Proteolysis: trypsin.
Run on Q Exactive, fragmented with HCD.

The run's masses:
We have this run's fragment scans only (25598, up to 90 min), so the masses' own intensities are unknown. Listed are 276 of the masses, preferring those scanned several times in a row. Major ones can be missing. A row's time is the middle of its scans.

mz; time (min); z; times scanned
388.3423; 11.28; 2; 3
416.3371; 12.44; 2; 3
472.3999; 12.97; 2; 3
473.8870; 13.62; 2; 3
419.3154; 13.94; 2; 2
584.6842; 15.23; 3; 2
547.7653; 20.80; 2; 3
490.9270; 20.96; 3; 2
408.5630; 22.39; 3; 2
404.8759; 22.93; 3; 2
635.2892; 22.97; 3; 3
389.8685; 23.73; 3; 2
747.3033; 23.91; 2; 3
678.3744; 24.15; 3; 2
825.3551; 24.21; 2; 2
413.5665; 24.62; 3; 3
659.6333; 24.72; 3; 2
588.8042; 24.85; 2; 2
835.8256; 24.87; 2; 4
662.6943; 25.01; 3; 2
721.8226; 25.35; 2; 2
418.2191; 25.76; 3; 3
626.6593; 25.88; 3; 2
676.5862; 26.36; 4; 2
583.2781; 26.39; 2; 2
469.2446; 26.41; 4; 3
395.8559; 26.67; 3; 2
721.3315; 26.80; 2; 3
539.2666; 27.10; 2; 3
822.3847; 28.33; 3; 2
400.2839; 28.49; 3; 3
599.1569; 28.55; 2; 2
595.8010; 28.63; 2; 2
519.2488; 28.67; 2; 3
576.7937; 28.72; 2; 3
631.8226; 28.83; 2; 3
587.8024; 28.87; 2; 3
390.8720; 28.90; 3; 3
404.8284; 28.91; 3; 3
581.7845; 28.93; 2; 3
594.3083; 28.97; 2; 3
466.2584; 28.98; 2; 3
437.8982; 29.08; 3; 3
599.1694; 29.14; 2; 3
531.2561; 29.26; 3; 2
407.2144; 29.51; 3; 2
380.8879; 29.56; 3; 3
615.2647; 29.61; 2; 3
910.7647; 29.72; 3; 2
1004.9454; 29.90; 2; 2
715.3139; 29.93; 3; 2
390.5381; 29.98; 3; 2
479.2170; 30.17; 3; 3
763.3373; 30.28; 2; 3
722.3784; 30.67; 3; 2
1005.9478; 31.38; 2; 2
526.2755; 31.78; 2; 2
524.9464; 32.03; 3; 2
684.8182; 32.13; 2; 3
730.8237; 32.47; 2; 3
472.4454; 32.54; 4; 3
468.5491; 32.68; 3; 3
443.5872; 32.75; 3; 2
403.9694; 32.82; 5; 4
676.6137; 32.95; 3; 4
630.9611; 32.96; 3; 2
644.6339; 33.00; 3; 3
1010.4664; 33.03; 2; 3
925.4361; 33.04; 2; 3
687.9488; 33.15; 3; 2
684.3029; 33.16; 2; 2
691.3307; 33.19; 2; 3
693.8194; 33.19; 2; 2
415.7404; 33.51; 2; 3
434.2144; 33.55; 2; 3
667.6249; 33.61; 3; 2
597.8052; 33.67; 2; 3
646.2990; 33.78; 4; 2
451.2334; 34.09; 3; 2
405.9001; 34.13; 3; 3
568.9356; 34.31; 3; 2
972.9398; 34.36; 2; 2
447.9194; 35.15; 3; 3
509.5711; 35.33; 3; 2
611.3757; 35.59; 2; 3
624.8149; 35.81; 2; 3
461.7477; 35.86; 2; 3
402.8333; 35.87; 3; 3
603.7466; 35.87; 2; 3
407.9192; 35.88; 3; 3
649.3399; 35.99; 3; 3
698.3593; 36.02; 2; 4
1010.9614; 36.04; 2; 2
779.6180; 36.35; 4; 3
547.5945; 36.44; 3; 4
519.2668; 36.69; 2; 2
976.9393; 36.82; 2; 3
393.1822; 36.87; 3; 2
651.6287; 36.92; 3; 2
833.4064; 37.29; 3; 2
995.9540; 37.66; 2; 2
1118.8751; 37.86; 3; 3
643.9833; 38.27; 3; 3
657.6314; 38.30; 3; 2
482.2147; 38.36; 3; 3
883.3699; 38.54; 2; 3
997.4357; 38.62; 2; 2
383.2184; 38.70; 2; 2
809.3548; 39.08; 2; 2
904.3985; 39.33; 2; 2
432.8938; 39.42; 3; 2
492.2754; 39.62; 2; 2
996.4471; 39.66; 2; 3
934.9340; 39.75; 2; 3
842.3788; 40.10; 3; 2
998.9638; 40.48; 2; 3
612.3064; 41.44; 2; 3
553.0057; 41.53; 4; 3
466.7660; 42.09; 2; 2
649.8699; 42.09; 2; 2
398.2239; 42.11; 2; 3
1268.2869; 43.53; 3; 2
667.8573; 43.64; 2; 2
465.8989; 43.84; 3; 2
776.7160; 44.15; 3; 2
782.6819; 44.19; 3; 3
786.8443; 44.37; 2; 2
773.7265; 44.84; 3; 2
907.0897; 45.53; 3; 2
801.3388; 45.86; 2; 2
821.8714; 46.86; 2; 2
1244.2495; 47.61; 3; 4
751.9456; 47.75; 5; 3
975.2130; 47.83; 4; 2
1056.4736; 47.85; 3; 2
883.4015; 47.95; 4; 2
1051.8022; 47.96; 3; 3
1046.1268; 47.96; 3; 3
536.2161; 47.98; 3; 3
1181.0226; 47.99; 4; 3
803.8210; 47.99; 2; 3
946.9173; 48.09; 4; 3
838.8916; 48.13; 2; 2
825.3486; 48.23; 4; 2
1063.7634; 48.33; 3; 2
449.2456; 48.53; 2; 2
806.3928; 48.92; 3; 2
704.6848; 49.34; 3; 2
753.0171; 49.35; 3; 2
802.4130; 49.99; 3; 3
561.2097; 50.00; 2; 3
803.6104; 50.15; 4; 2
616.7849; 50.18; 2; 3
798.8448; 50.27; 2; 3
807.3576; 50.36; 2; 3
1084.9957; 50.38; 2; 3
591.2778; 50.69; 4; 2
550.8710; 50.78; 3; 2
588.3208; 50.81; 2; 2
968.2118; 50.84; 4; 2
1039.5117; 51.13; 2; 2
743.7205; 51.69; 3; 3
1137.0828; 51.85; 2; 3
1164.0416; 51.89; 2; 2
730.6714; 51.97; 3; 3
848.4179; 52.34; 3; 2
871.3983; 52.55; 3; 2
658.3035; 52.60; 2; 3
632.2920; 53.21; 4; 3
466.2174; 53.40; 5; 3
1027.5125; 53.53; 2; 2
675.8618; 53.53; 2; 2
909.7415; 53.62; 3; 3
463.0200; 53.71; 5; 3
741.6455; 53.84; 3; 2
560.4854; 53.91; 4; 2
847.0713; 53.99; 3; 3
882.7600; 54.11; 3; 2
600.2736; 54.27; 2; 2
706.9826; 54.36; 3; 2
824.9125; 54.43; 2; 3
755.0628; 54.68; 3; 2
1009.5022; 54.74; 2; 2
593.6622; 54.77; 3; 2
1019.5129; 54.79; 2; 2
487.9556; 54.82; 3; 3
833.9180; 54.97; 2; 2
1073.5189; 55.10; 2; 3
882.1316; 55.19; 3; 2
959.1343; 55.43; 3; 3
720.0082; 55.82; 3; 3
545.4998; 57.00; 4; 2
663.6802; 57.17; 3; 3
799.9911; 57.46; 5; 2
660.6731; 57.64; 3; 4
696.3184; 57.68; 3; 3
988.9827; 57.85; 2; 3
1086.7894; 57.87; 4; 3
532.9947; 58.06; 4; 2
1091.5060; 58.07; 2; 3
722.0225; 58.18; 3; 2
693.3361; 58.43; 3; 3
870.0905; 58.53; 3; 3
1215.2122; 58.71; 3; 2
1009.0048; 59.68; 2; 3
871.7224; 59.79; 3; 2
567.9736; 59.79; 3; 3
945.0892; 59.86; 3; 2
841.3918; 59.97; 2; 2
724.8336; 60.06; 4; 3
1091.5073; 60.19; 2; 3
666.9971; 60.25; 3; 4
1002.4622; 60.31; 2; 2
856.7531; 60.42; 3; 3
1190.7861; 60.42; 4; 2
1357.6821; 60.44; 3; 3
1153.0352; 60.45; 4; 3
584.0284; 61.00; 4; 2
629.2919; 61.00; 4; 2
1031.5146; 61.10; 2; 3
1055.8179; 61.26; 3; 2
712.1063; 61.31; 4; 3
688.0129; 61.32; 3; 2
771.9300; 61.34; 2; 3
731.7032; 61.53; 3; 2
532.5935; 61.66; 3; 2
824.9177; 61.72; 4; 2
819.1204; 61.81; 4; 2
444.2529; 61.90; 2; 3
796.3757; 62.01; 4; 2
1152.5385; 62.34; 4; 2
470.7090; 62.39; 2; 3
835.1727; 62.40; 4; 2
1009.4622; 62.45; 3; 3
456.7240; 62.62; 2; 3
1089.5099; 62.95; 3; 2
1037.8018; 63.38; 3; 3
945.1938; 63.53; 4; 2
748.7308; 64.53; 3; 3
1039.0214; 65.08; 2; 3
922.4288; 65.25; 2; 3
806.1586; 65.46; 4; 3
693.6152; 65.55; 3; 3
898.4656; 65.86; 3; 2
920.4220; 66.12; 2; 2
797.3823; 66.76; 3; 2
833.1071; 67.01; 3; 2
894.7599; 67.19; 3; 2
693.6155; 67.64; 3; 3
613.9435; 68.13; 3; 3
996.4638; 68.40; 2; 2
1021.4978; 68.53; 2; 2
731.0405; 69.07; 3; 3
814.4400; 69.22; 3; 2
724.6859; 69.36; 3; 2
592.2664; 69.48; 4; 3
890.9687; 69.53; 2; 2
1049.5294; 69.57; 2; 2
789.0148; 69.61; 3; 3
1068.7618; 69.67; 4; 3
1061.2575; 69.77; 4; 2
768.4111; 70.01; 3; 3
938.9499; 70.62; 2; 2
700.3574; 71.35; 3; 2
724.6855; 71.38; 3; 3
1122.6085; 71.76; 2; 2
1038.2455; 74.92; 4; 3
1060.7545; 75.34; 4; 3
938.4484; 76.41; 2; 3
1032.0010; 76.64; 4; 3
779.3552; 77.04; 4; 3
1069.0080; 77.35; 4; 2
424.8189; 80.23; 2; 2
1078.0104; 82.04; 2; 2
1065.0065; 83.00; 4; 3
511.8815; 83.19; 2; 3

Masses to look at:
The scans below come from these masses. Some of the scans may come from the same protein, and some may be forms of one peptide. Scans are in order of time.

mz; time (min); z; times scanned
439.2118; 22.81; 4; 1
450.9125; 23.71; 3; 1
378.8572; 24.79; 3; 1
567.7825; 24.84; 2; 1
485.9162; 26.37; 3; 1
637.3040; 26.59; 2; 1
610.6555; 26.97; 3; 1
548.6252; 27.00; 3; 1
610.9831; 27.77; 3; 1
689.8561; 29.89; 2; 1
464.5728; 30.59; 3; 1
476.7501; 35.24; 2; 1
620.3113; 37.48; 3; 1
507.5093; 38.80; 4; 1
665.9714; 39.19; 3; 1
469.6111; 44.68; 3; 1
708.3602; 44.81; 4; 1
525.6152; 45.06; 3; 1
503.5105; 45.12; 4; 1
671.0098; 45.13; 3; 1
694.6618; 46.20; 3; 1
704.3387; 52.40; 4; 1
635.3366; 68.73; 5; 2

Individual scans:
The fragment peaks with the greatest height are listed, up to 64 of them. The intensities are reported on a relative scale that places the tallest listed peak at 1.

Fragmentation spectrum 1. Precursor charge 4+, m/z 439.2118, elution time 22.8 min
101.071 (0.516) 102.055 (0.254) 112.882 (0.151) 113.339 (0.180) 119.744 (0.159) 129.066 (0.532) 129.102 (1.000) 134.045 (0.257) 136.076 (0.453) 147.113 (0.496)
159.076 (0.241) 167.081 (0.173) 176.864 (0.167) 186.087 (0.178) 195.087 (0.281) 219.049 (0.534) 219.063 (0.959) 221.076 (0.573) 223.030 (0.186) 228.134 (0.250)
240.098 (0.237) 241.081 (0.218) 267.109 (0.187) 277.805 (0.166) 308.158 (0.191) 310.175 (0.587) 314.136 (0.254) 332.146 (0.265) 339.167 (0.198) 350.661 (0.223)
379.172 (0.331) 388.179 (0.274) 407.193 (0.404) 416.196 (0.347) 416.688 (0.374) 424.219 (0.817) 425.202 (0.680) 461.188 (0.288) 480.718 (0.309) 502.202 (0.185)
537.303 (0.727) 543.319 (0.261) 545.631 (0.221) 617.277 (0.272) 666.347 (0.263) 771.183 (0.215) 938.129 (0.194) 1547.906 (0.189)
Labelled peaks: {"y1": 147.113, "y2": 310.175, "y3": 424.219, "y4": 537.303, "y5": 666.347, "b2": 195.087, "b3": 332.146, "b4": 461.188, "b6": 617.277, "b8 2+": 388.179, "b9 2+": 416.688, "b10 2+": 480.718, "y1-H2O": 129.102, "y3-NH3": 407.193, "b3-H2O": 314.136, "b7-H2O 2+": 350.661, "b8-H2O 2+": 379.172, "int GT": 159.076, "int GQ": 186.087, "int IN": 228.134, "int HE": 267.109, "Q immonium": 101.071, "E immonium": 102.055, "Y immonium": 136.076}
Putative peptide: GHHEVGTGGQQEINYK
How sure: secure, 99%

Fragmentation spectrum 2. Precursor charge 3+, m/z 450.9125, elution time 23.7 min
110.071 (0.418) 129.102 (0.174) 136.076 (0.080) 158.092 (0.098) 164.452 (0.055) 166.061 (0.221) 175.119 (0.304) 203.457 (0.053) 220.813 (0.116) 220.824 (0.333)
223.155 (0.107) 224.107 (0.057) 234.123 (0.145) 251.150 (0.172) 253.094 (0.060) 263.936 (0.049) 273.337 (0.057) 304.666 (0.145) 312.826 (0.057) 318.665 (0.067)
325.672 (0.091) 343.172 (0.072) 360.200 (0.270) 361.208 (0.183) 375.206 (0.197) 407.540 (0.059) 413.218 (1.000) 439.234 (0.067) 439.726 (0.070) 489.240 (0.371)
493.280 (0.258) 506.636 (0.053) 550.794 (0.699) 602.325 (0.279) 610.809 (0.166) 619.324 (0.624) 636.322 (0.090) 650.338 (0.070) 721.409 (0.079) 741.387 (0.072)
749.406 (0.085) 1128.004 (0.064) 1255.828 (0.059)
Labelled peaks: {"y1": 175.119, "y3": 360.200, "y4": 489.240, "y5": 602.325, "y9 2+": 493.280, "y10 2+": 550.794, "y11 2+": 619.324, "y11 3+": 413.218, "b2": 251.150, "b6": 650.338, "b6 2+": 325.672, "b7": 749.406, "b7 2+": 375.206, "y1-NH3": 158.092, "y3-NH3": 343.172, "y7-NH3": 741.387, "y11-NH3 2+": 610.809, "a2": 223.155, "a7": 721.409, "int HD": 253.094, "H immonium": 110.071}
Putative peptide: LHDRAGVLENAR
How sure: secure, 99%

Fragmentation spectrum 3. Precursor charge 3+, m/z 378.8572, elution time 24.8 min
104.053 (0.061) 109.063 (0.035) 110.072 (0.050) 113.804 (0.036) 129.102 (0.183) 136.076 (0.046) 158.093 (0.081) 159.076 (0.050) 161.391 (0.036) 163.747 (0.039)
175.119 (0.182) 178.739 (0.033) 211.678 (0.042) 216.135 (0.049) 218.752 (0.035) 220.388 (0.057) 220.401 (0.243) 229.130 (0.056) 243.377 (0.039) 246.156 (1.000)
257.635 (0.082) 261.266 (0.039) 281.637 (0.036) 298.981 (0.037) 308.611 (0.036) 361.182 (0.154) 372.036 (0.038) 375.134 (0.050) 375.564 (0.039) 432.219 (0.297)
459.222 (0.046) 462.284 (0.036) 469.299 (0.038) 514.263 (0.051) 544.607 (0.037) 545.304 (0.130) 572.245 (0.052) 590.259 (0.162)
Labelled peaks: {"y1": 175.119, "y2": 246.156, "y3": 361.182, "y4": 432.219, "y5": 545.304, "b2": 216.135, "b5": 459.222, "b6": 590.259, "y1-NH3": 158.093, "y2-NH3": 229.130, "b6-H2O": 572.245, "int ADGM": 375.134, "M immonium": 104.053}
Putative peptide: SKADGMIADAR
How sure: secure, 99%

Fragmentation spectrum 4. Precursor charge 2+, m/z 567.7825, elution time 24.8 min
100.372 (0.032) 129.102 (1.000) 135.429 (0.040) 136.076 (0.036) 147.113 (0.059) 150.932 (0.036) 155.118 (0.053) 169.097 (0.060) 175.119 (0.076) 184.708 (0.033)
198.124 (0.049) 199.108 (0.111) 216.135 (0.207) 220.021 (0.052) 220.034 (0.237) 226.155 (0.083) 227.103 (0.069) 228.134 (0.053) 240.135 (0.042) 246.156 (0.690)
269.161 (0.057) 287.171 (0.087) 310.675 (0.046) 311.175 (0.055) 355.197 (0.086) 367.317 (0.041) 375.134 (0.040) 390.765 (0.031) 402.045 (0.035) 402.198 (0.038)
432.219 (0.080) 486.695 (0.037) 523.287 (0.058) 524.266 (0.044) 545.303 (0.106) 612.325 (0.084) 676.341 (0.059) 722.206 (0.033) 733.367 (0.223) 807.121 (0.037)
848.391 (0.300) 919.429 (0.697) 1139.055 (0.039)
Same neutral mass as scan 3, in a different charge state and at about the same time. Recurring here: scan 3's b2, y1, y2, y4 and y5.
Labelled peaks: {"y1": 175.119, "y2": 246.156, "y4": 432.219, "y5": 545.303, "y6": 676.341, "y7": 733.367, "y8": 848.391, "y9": 919.429, "y10 2+": 524.266, "b2": 216.135, "b3": 287.171, "b4": 402.198, "b2-H2O": 198.124, "b2-NH3": 199.108, "b3-H2O": 269.161, "int ADGM": 375.134}
Putative peptide: SKADGMIADAR
How sure: secure, 99%

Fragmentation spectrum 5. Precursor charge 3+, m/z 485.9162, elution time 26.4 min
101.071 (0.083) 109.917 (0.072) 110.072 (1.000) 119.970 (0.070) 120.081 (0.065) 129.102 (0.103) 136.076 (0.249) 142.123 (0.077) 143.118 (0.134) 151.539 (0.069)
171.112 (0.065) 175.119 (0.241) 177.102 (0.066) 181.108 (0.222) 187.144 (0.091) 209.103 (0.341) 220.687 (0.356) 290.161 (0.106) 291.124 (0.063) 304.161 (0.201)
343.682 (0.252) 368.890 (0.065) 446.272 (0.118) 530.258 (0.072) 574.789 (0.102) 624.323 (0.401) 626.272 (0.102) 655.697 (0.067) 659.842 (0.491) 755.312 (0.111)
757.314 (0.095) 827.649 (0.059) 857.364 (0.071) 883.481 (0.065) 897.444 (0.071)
Labelled peaks: {"y1": 175.119, "y2": 304.161, "y4": 530.258, "y5 2+": 343.682, "y9 2+": 574.789, "y10 2+": 624.323, "y11 2+": 659.842, "b2": 209.103, "y7-NH3": 897.444, "b3-H2O": 290.161, "a2": 181.108, "int AV-CO": 143.118, "int AV": 171.112, "H immonium": 110.072, "Y immonium": 136.076}
Putative peptide: HAVAYLDRPEER
How sure: secure, 99%

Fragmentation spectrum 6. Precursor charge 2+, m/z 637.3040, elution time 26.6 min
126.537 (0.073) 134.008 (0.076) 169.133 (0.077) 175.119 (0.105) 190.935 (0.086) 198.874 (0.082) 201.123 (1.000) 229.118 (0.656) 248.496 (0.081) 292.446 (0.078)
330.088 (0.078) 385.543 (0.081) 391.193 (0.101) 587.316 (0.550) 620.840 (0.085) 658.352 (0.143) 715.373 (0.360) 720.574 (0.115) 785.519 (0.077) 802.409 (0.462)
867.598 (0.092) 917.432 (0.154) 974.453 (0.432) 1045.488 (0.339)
Labelled peaks: {"y1": 175.119, "y3": 391.193, "y5": 587.316, "y6": 658.352, "y7": 715.373, "y8": 802.409, "y9": 917.432, "y10": 974.453, "y11": 1045.488, "b2": 229.118, "a2": 201.123}
Putative peptide: DLAGDSGAPVSER
How sure: secure, 99%

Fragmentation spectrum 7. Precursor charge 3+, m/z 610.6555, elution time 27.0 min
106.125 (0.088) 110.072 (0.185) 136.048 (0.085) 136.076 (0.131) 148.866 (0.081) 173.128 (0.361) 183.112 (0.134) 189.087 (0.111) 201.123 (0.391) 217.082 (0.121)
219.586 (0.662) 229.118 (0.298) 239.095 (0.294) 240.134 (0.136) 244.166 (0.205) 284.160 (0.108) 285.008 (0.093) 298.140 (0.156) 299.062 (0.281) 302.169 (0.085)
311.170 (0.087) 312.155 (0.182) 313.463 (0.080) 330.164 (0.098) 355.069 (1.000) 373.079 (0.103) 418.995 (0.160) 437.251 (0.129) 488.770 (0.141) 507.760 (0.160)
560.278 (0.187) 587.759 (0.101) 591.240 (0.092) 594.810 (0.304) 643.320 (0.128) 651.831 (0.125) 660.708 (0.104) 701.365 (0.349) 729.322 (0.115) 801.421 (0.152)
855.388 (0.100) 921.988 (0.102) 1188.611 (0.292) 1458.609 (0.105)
Labelled peaks: {"y2": 244.166, "y8 2+": 488.770, "y10": 1188.611, "y10 2+": 594.810, "y11 2+": 651.831, "y12 2+": 701.365, "y14 2+": 801.421, "b2": 229.118, "b3": 330.164, "y11-NH3 2+": 643.320, "b3-H2O": 312.155, "a2": 201.123, "a3": 302.169, "int VNP": 311.170, "Y immonium": 136.076}
Putative peptide: IDTVVNPDYNGNRKPK
How sure: probable, 90%

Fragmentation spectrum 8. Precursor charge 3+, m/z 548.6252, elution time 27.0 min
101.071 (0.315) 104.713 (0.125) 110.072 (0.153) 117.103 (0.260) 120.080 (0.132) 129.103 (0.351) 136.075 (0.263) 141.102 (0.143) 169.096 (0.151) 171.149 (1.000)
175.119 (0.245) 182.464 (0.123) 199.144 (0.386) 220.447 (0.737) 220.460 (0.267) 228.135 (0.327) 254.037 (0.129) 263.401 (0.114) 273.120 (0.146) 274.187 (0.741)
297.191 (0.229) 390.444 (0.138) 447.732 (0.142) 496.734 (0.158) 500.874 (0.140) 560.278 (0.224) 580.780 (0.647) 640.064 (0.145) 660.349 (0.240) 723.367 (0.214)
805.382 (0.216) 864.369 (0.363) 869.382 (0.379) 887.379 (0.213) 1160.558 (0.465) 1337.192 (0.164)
Labelled peaks: {"y1": 175.119, "y2": 274.187, "y8": 864.369, "y9 2+": 496.734, "y11": 1160.558, "y11 2+": 580.780, "y14 2+": 723.367, "b2": 199.144, "a2": 171.149, "int PA-CO": 141.102, "int PA": 169.096, "int PAK": 297.191}
Putative peptide: VVATIPAKSGSEDDVR
How sure: probable, 90%

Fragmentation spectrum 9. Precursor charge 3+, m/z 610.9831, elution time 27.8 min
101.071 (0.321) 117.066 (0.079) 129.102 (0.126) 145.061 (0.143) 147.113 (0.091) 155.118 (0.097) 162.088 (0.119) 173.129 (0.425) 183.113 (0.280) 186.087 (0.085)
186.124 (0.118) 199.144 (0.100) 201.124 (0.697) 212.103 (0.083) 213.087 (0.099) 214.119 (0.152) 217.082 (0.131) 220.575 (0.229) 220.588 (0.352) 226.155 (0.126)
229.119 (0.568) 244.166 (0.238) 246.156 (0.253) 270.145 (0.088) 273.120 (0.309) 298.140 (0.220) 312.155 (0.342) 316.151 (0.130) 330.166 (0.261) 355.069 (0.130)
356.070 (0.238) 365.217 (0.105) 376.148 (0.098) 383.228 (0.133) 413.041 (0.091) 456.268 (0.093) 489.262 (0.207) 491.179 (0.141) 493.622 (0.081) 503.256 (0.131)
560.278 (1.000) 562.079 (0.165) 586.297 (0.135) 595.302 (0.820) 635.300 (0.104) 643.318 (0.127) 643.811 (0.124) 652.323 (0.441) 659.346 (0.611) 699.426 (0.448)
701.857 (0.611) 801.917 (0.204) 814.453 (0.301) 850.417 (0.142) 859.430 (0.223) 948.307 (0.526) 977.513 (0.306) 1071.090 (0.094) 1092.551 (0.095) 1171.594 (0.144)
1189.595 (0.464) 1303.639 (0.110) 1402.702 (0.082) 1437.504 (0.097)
Against scan 7, the neutral mass is about 0.98 Da heavier. Recurring here: scan 7's b2, b3 and y2. Moved by the same mass, divided by the ion's charge: that scan's y8 2+ to 489.262, y10 to 1189.595, y10 2+ to 595.302, y11 2+ to 652.323, y12 2+ to 701.857.
Labelled peaks: {"y1": 147.113, "y2": 244.166, "y6": 699.426, "y7": 814.453, "y8": 977.513, "y8 2+": 489.262, "y9": 1092.551, "y10": 1189.595, "y10 2+": 595.302, "y11": 1303.639, "y11 2+": 652.323, "y12": 1402.702, "y12 2+": 701.857, "y14 2+": 801.917, "y15 2+": 859.430, "b2": 229.119, "b3": 330.166, "y1-H2O": 129.102, "y2-H2O": 226.155, "y10-H2O": 1171.594, "y10-H2O 2+": 586.297, "y11-H2O 2+": 643.318, "y11-NH3 2+": 643.811, "y15-H2O 2+": 850.417, "b3-H2O": 312.155, "a2": 201.124, "int VN-CO": 186.124, "int VV": 199.144, "int NP": 212.103, "int PD": 213.087, "int VN": 214.119, "int DT": 217.082, "int DTV-H2O": 298.140, "int DTV": 316.151, "int PDY": 376.148, "int GNRK": 456.268, "int PDYN(+0.98)": 491.179}
Putative peptide: IDTVVNPDYN(+0.98)GNRKPK
How sure: secure, 99%

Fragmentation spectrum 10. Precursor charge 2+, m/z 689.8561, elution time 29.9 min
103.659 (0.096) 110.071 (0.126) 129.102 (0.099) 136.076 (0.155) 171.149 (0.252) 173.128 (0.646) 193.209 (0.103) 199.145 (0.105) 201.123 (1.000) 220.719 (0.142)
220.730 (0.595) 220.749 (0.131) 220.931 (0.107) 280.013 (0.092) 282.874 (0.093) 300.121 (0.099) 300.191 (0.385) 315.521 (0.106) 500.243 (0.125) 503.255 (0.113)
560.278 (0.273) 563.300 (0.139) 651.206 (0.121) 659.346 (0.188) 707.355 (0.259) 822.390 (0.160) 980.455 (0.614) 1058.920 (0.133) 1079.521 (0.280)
Labelled peaks: {"y5": 563.300, "y7": 707.355, "y8": 822.390, "y10": 980.455, "y11": 1079.521, "b2": 201.123, "b3": 300.191, "y1-H2O": 129.102, "a2": 173.128, "int VV-CO": 171.149, "int VV": 199.145}
Putative peptide: TVVVGTDGSESSLK
How sure: probable, 90%

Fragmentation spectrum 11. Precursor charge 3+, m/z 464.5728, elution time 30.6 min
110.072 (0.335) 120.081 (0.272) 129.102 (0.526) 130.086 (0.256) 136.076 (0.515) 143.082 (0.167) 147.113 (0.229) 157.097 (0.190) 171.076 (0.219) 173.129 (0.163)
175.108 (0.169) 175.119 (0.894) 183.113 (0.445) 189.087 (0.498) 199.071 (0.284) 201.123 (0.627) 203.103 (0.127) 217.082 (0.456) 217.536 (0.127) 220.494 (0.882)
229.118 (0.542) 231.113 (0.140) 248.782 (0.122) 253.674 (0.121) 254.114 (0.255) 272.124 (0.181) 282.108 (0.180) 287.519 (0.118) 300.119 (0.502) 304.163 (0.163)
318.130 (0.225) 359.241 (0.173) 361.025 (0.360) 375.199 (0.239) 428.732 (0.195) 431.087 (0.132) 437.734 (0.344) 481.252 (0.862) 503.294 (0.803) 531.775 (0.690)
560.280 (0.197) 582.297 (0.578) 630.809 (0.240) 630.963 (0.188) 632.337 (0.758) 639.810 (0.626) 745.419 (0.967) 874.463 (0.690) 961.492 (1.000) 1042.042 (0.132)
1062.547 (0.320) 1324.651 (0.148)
Labelled peaks: {"y1": 175.119, "y2": 304.163, "y3": 375.199, "y4": 503.294, "y5": 632.337, "y6": 745.419, "y7": 874.463, "y7 2+": 437.734, "y8": 961.492, "y8 2+": 481.252, "y9": 1062.547, "y9 2+": 531.775, "y10 2+": 582.297, "y11 2+": 639.810, "b2": 229.118, "y7-H2O 2+": 428.732, "y11-H2O 2+": 630.809, "a2": 201.123, "int TS-H2O": 171.076, "int TT-CO": 175.108, "int TS": 189.087, "int DT-H2O": 199.071, "int TT": 203.103, "int DT": 217.082, "int DTT-H2O": 300.119, "int DTT": 318.130}
Putative peptide: IDTTSELEKAER
How sure: secure, 99%

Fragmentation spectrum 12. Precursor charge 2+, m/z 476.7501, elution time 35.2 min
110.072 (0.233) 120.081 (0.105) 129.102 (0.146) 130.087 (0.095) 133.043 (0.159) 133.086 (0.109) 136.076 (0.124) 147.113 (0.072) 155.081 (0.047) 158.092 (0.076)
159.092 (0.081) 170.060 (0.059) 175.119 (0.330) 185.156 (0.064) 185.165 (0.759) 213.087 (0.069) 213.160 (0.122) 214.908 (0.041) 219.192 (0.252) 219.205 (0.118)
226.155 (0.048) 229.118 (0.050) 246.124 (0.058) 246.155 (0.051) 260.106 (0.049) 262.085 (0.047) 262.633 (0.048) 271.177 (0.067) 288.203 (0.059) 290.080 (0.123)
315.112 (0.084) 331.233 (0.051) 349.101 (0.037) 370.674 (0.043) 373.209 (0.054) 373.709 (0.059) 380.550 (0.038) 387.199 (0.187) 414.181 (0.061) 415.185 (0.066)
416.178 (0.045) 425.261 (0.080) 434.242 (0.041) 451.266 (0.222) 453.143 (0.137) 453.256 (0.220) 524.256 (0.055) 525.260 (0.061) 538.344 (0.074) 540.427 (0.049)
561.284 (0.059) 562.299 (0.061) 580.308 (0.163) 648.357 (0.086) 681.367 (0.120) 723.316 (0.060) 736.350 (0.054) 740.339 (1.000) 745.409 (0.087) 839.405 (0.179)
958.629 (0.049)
Labelled peaks: {"y1": 175.119, "y2": 288.203, "y3": 451.266, "y4": 580.308, "y5": 740.339, "y5 2+": 370.674, "y6": 839.405, "b2": 213.160, "y1-NH3": 158.092, "y2-NH3": 271.177, "y3-NH3": 434.242, "y4-H2O": 562.299, "y5-NH3": 723.316, "a2": 185.165, "int VC(+57.02)": 260.106, "int C(+57.02)E-CO": 262.085, "int C(+57.02)E": 290.080, "int C(+57.02)EY": 453.143, "C(cam) immonium": 133.043, "Y immonium": 136.076}
Putative peptide: LVC(+57.02)EYLR
How sure: secure, 99%

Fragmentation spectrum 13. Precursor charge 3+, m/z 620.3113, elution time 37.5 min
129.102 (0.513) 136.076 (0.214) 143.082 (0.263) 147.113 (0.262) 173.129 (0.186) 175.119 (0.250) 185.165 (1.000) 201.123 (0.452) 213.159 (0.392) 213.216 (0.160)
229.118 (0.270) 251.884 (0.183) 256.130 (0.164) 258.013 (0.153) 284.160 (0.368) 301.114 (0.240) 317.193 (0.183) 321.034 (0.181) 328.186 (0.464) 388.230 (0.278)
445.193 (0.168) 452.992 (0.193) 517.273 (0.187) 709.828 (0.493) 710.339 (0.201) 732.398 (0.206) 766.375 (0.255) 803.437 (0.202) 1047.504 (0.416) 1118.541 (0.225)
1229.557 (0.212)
Labelled peaks: {"y1": 175.119, "y3": 317.193, "y4": 388.230, "y5": 517.273, "y7": 732.398, "y8": 803.437, "y10": 1047.504, "y11": 1118.541, "y14 2+": 709.828, "y15 2+": 766.375, "b2": 213.159, "b3": 328.186, "a2": 185.165, "int AA": 143.082, "int LD-CO": 201.123, "int LD": 229.118, "int GDQ": 301.114}
Putative peptide: VLDLGDQADEASKEAAAR
How sure: secure, 99%

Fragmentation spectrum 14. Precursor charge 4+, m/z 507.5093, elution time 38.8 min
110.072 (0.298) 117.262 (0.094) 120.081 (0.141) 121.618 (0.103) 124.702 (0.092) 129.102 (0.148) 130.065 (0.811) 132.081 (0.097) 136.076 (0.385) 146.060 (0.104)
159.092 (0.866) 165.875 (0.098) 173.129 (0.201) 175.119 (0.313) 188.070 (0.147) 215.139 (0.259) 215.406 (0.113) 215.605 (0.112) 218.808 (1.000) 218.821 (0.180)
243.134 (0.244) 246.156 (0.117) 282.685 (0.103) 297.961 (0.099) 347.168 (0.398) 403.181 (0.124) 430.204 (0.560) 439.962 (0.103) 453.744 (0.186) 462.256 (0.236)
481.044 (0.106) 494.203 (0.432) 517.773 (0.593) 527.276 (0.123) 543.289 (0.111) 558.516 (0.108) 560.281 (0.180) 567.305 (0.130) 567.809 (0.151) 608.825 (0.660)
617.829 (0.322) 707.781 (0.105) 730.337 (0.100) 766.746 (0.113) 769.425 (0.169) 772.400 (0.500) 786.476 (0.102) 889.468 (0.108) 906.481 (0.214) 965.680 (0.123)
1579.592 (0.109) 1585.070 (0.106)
Labelled peaks: {"y1": 175.119, "y3": 347.168, "y4": 494.203, "b2": 215.139, "b7": 769.425, "b8": 906.481, "b8 2+": 453.744, "b9 2+": 517.773, "b10 2+": 567.305, "b11 2+": 617.829, "y4-CH4SO": 430.204, "y5-CH4SO": 543.289, "b11-H2O 2+": 608.825, "H immonium": 110.072, "W immonium": 159.092, "b10 2+ M+1": 567.809}
Putative peptide: TLRPETAHQVTWLM(+15.99)GDR
How sure: secure, 99%

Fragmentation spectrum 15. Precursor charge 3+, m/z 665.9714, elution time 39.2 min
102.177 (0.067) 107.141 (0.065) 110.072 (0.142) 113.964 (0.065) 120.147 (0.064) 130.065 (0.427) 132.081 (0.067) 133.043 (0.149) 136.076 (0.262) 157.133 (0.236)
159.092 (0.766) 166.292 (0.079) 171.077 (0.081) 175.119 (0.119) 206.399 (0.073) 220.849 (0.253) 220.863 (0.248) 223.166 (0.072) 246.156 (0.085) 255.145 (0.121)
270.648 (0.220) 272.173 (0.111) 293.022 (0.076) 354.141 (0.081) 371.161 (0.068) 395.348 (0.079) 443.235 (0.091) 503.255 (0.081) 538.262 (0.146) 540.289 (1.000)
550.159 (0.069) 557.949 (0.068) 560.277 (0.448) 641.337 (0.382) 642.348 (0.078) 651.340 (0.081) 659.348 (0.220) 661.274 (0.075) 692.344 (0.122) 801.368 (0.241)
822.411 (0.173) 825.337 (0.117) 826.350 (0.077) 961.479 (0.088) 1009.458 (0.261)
Labelled peaks: {"y1": 175.119, "y2": 272.173, "y4": 443.235, "y5": 540.289, "y5 2+": 270.648, "y6": 641.337, "y7": 801.368, "b5": 538.262, "b6": 651.340, "b9": 1009.458, "y2-NH3": 255.145, "a2": 157.133, "int SEH": 354.141, "H immonium": 110.072, "C(cam) immonium": 133.043, "W immonium": 159.092}
Putative peptide: AISEHIQDDWC(+57.02)TPGNPR
How sure: secure, 99%

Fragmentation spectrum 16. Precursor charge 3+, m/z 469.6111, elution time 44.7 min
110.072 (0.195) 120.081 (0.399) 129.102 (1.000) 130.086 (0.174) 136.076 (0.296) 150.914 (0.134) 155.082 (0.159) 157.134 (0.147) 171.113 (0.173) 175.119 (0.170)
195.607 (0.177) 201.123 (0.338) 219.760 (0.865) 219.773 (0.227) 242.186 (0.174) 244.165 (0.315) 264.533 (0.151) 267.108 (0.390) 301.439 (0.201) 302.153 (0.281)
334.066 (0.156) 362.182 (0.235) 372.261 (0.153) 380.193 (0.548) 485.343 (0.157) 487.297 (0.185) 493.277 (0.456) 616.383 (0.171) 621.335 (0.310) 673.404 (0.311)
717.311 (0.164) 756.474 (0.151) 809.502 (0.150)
Labelled peaks: {"y2": 244.165, "y3": 372.261, "y4": 485.343, "y5": 616.383, "y6": 673.404, "b2": 267.108, "b3": 380.193, "b4": 493.277, "b5": 621.335, "y1-H2O": 129.102, "y1-NH3": 130.086, "b3-H2O": 362.182, "int LGM": 302.153, "H immonium": 110.072}
Putative peptide: HEILQLGMLKPK
How sure: secure, 99%

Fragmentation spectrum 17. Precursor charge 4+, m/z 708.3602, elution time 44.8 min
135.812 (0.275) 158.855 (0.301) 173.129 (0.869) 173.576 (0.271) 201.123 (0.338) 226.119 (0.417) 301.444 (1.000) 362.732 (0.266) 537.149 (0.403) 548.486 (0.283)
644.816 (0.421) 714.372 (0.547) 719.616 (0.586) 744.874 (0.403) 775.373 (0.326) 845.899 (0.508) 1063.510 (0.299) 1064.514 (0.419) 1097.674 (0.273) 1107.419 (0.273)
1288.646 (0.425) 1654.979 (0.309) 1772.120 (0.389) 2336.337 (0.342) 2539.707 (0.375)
Labelled peaks: {"y6": 714.372, "y9": 1063.510, "y11 2+": 644.816, "y13 2+": 744.874, "y15 2+": 845.899, "b2": 201.123, "a2": 173.129}
Putative peptide: SLQAAGLEVGTISDVTPQPHN(+0.98)GC(+57.02)RPPK
How sure: uncertain, 60%
Close rivals: something unlisted [uncertain, 40%]

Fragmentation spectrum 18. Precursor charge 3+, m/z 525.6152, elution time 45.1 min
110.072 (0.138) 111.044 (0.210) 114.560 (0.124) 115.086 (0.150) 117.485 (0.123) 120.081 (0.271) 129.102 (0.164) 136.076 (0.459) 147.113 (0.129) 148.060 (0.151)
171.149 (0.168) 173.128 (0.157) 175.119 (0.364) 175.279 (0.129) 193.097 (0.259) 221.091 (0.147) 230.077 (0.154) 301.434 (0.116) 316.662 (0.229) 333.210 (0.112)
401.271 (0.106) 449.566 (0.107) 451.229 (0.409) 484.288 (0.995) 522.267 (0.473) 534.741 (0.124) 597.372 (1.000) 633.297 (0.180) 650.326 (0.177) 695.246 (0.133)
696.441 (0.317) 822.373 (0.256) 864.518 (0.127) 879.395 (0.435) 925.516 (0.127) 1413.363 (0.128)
Labelled peaks: {"y1": 175.119, "y3": 451.229, "y4": 522.267, "y5": 650.326, "y7": 822.373, "y8": 879.395, "b4": 484.288, "b5": 597.372, "b6": 696.441, "b9": 925.516, "y5-NH3": 633.297, "y5-H2O 2+": 316.662, "int GGD": 230.077, "F immonium": 120.081}
Putative peptide: LRVDLVGGDQAFER
How sure: secure, 99%

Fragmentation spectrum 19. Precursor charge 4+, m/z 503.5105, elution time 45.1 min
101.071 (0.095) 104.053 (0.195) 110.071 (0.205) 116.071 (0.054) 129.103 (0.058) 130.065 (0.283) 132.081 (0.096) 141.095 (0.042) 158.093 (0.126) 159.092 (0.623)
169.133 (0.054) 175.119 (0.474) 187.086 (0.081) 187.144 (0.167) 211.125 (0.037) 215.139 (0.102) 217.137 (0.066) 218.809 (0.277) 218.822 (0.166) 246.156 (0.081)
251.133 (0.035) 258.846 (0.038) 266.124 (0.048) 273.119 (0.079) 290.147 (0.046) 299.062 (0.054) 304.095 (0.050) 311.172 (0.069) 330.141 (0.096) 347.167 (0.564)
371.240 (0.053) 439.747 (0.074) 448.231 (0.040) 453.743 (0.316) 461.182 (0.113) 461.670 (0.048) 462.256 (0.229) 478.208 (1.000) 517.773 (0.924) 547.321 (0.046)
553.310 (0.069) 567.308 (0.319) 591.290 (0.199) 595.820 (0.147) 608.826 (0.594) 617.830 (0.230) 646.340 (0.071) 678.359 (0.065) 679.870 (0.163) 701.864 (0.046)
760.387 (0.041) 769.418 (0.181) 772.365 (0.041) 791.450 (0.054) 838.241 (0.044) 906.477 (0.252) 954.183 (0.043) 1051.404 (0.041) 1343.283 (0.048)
Against scan 14, the neutral mass is about 16.00 Da lighter. Shared peaks include that scan's b7, b8, b8 2+, b9 2+, b10 2+, b11 2+, y1 and y3. Shifted by that mass: that scan's y4 to 478.208.
Labelled peaks: {"y1": 175.119, "y2": 290.147, "y3": 347.167, "y4": 478.208, "y5": 591.290, "y13 2+": 772.365, "b2": 215.139, "b3": 371.240, "b7": 769.418, "b8": 906.477, "b8 2+": 453.743, "b9 2+": 517.773, "b10 2+": 567.308, "b11 2+": 617.830, "y1-NH3": 158.093, "y2-NH3": 273.119, "y3-NH3": 330.141, "y4-NH3": 461.182, "b11-H2O 2+": 608.826, "b12-H2O 2+": 701.864, "a2": 187.144, "int HQ": 266.124, "int MGD": 304.095, "Q immonium": 101.071, "M immonium": 104.053, "H immonium": 110.071, "W immonium": 159.092}
Putative peptide: TLRPETAHQVTWLMGDR
How sure: secure, 99%

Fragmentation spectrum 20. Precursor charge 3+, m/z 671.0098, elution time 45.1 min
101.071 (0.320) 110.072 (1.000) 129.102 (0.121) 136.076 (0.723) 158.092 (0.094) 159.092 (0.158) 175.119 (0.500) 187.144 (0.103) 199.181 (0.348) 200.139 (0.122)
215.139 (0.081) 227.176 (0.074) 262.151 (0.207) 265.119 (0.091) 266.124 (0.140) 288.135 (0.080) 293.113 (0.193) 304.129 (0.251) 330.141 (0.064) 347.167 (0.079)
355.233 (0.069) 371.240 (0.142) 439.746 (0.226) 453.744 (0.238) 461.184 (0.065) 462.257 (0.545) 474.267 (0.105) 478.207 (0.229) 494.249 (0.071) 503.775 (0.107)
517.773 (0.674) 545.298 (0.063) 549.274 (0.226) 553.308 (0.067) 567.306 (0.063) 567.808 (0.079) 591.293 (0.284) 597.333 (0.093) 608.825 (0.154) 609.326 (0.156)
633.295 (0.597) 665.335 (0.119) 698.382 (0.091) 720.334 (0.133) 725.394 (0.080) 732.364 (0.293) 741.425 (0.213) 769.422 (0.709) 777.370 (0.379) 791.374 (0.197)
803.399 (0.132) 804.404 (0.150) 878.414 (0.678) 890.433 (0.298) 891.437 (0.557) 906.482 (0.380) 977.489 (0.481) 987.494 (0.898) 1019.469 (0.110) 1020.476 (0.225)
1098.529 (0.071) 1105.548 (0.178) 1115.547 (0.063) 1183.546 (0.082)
Same neutral mass as scan 19, at another charge and at about the same time. The peaks in common include that scan's b8, b8 2+, b9 2+, b10 2+, y1, y3, y4 and y5.
Labelled peaks: {"y1": 175.119, "y3": 347.167, "y4": 478.207, "y5": 591.293, "y6": 777.370, "y7": 878.414, "y8": 977.489, "y9": 1105.548, "b2": 215.139, "b3": 371.240, "b5": 597.333, "b6": 698.382, "b7": 769.422, "b8": 906.482, "b8 2+": 453.744, "b9 2+": 517.773, "b10 2+": 567.306, "y1-NH3": 158.092, "y3-NH3": 330.141, "y4-NH3": 461.184, "y15-NH3 2+": 890.433, "b11-H2O 2+": 608.825, "a2": 187.144, "a7": 741.425, "parent-NH3 3+": 665.335, "int HQ": 266.124, "int TW": 288.135, "Q immonium": 101.071, "H immonium": 110.072, "W immonium": 159.092, "b10 2+ M+1": 567.808, "b11-H2O 2+ M+1": 609.326}
Putative peptide: TLRPETAHQVTWLMGDR
How sure: secure, 99%

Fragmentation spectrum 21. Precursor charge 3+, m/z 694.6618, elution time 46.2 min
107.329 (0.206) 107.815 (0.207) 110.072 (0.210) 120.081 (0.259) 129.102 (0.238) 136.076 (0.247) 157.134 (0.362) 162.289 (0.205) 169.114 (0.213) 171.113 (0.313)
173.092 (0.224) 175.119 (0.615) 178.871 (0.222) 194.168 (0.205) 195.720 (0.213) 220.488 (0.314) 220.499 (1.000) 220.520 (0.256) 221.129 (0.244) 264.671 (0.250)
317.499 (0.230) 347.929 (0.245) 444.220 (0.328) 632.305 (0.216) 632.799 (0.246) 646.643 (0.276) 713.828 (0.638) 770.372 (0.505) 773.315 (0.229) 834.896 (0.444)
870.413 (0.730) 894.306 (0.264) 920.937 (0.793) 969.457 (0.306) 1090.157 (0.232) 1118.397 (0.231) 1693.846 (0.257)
Labelled peaks: {"y1": 175.119, "y4": 444.220, "y10 2+": 632.305, "y11 2+": 713.828, "y12 2+": 770.372, "y13 2+": 834.896, "y14 2+": 870.413, "y15 2+": 920.937, "y16 2+": 969.457, "y16 3+": 646.643, "int TA": 173.092, "F immonium": 120.081, "Y immonium": 136.076}
Putative peptide: GSPTAELYFENC(+57.02)RIPGDR
How sure: secure, 99%

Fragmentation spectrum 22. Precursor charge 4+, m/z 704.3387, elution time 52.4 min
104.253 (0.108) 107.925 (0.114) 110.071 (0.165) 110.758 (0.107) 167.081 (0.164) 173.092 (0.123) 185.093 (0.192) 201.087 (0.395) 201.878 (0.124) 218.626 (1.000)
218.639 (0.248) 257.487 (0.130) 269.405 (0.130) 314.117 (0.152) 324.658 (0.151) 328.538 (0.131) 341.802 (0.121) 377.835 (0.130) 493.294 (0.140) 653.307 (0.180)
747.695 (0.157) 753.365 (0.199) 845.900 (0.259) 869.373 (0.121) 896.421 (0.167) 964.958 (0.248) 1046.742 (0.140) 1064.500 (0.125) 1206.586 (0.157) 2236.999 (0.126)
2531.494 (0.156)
Labelled peaks: {"y5 2+": 324.658, "y11 2+": 653.307, "y13 2+": 753.365, "y15 2+": 845.900, "y16 2+": 896.421, "y17 2+": 964.958, "y19 2+": 1064.500, "y20 3+": 747.695, "b3-H2O": 314.117, "b21-NH3": 2236.999, "H immonium": 110.071}
Putative peptide: EMAELIAQHTGQTVEQITADSDRDR
How sure: probable, 90%

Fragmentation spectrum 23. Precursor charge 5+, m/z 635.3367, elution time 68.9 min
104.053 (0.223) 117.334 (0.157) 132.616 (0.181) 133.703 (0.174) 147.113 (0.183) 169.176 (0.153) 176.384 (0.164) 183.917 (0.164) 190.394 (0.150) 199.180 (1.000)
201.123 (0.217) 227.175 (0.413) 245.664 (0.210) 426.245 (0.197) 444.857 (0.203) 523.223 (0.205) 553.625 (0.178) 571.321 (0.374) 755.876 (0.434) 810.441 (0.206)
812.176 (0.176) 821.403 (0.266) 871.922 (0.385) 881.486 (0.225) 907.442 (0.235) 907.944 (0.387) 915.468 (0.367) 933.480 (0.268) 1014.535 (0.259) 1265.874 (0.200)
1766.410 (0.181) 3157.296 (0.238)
Labelled peaks: {"y1": 147.113, "y4": 426.245, "y8": 810.441, "y9": 881.486, "y15 2+": 755.876, "y16 2+": 821.403, "y17 2+": 871.922, "y18 2+": 907.442, "y27 3+": 915.468, "b2": 227.175, "y2-NH3": 201.123, "b11-H2O 2+": 571.321, "a2": 199.180, "M immonium": 104.053, "y18 2+ M+1": 907.944}
Putative peptide: ILAEANHPLVTVVATMDEAADKAAELAHAAK as its M+2 isotope
How sure: probable, 85%
Close rivals: something unlisted [outside chance, 15%]

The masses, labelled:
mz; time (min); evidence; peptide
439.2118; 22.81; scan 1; GHHEVGTGGQQEINYK
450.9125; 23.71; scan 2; LHDRAGVLENAR
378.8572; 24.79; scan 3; SKADGMIADAR
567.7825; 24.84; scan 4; SKADGMIADAR
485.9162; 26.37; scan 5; HAVAYLDRPEER
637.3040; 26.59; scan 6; DLAGDSGAPVSER
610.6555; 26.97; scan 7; IDTVVNPDYNGNRKPK
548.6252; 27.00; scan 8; VVATIPAKSGSEDDVR
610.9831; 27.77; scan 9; IDTVVNPDYN(+0.98)GNRKPK
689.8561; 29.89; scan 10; TVVVGTDGSESSLK
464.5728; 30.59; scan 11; IDTTSELEKAER
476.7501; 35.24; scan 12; LVC(+57.02)EYLR
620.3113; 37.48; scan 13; VLDLGDQADEASKEAAAR
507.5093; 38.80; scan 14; TLRPETAHQVTWLM(+15.99)GDR
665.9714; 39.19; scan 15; AISEHIQDDWC(+57.02)TPGNPR
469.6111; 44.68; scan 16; HEILQLGMLKPK
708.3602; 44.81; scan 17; SLQAAGLEVGTISDVTPQPHN(+0.98)GC(+57.02)RPPK (uncertain)
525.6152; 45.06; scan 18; LRVDLVGGDQAFER
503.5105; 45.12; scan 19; TLRPETAHQVTWLMGDR
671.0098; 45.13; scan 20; TLRPETAHQVTWLMGDR
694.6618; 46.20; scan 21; GSPTAELYFENC(+57.02)RIPGDR
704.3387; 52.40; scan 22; EMAELIAQHTGQTVEQITADSDRDR
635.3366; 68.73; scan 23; ILAEANHPLVTVVATMDEAADKAAELAHAAK as its M+2 isotope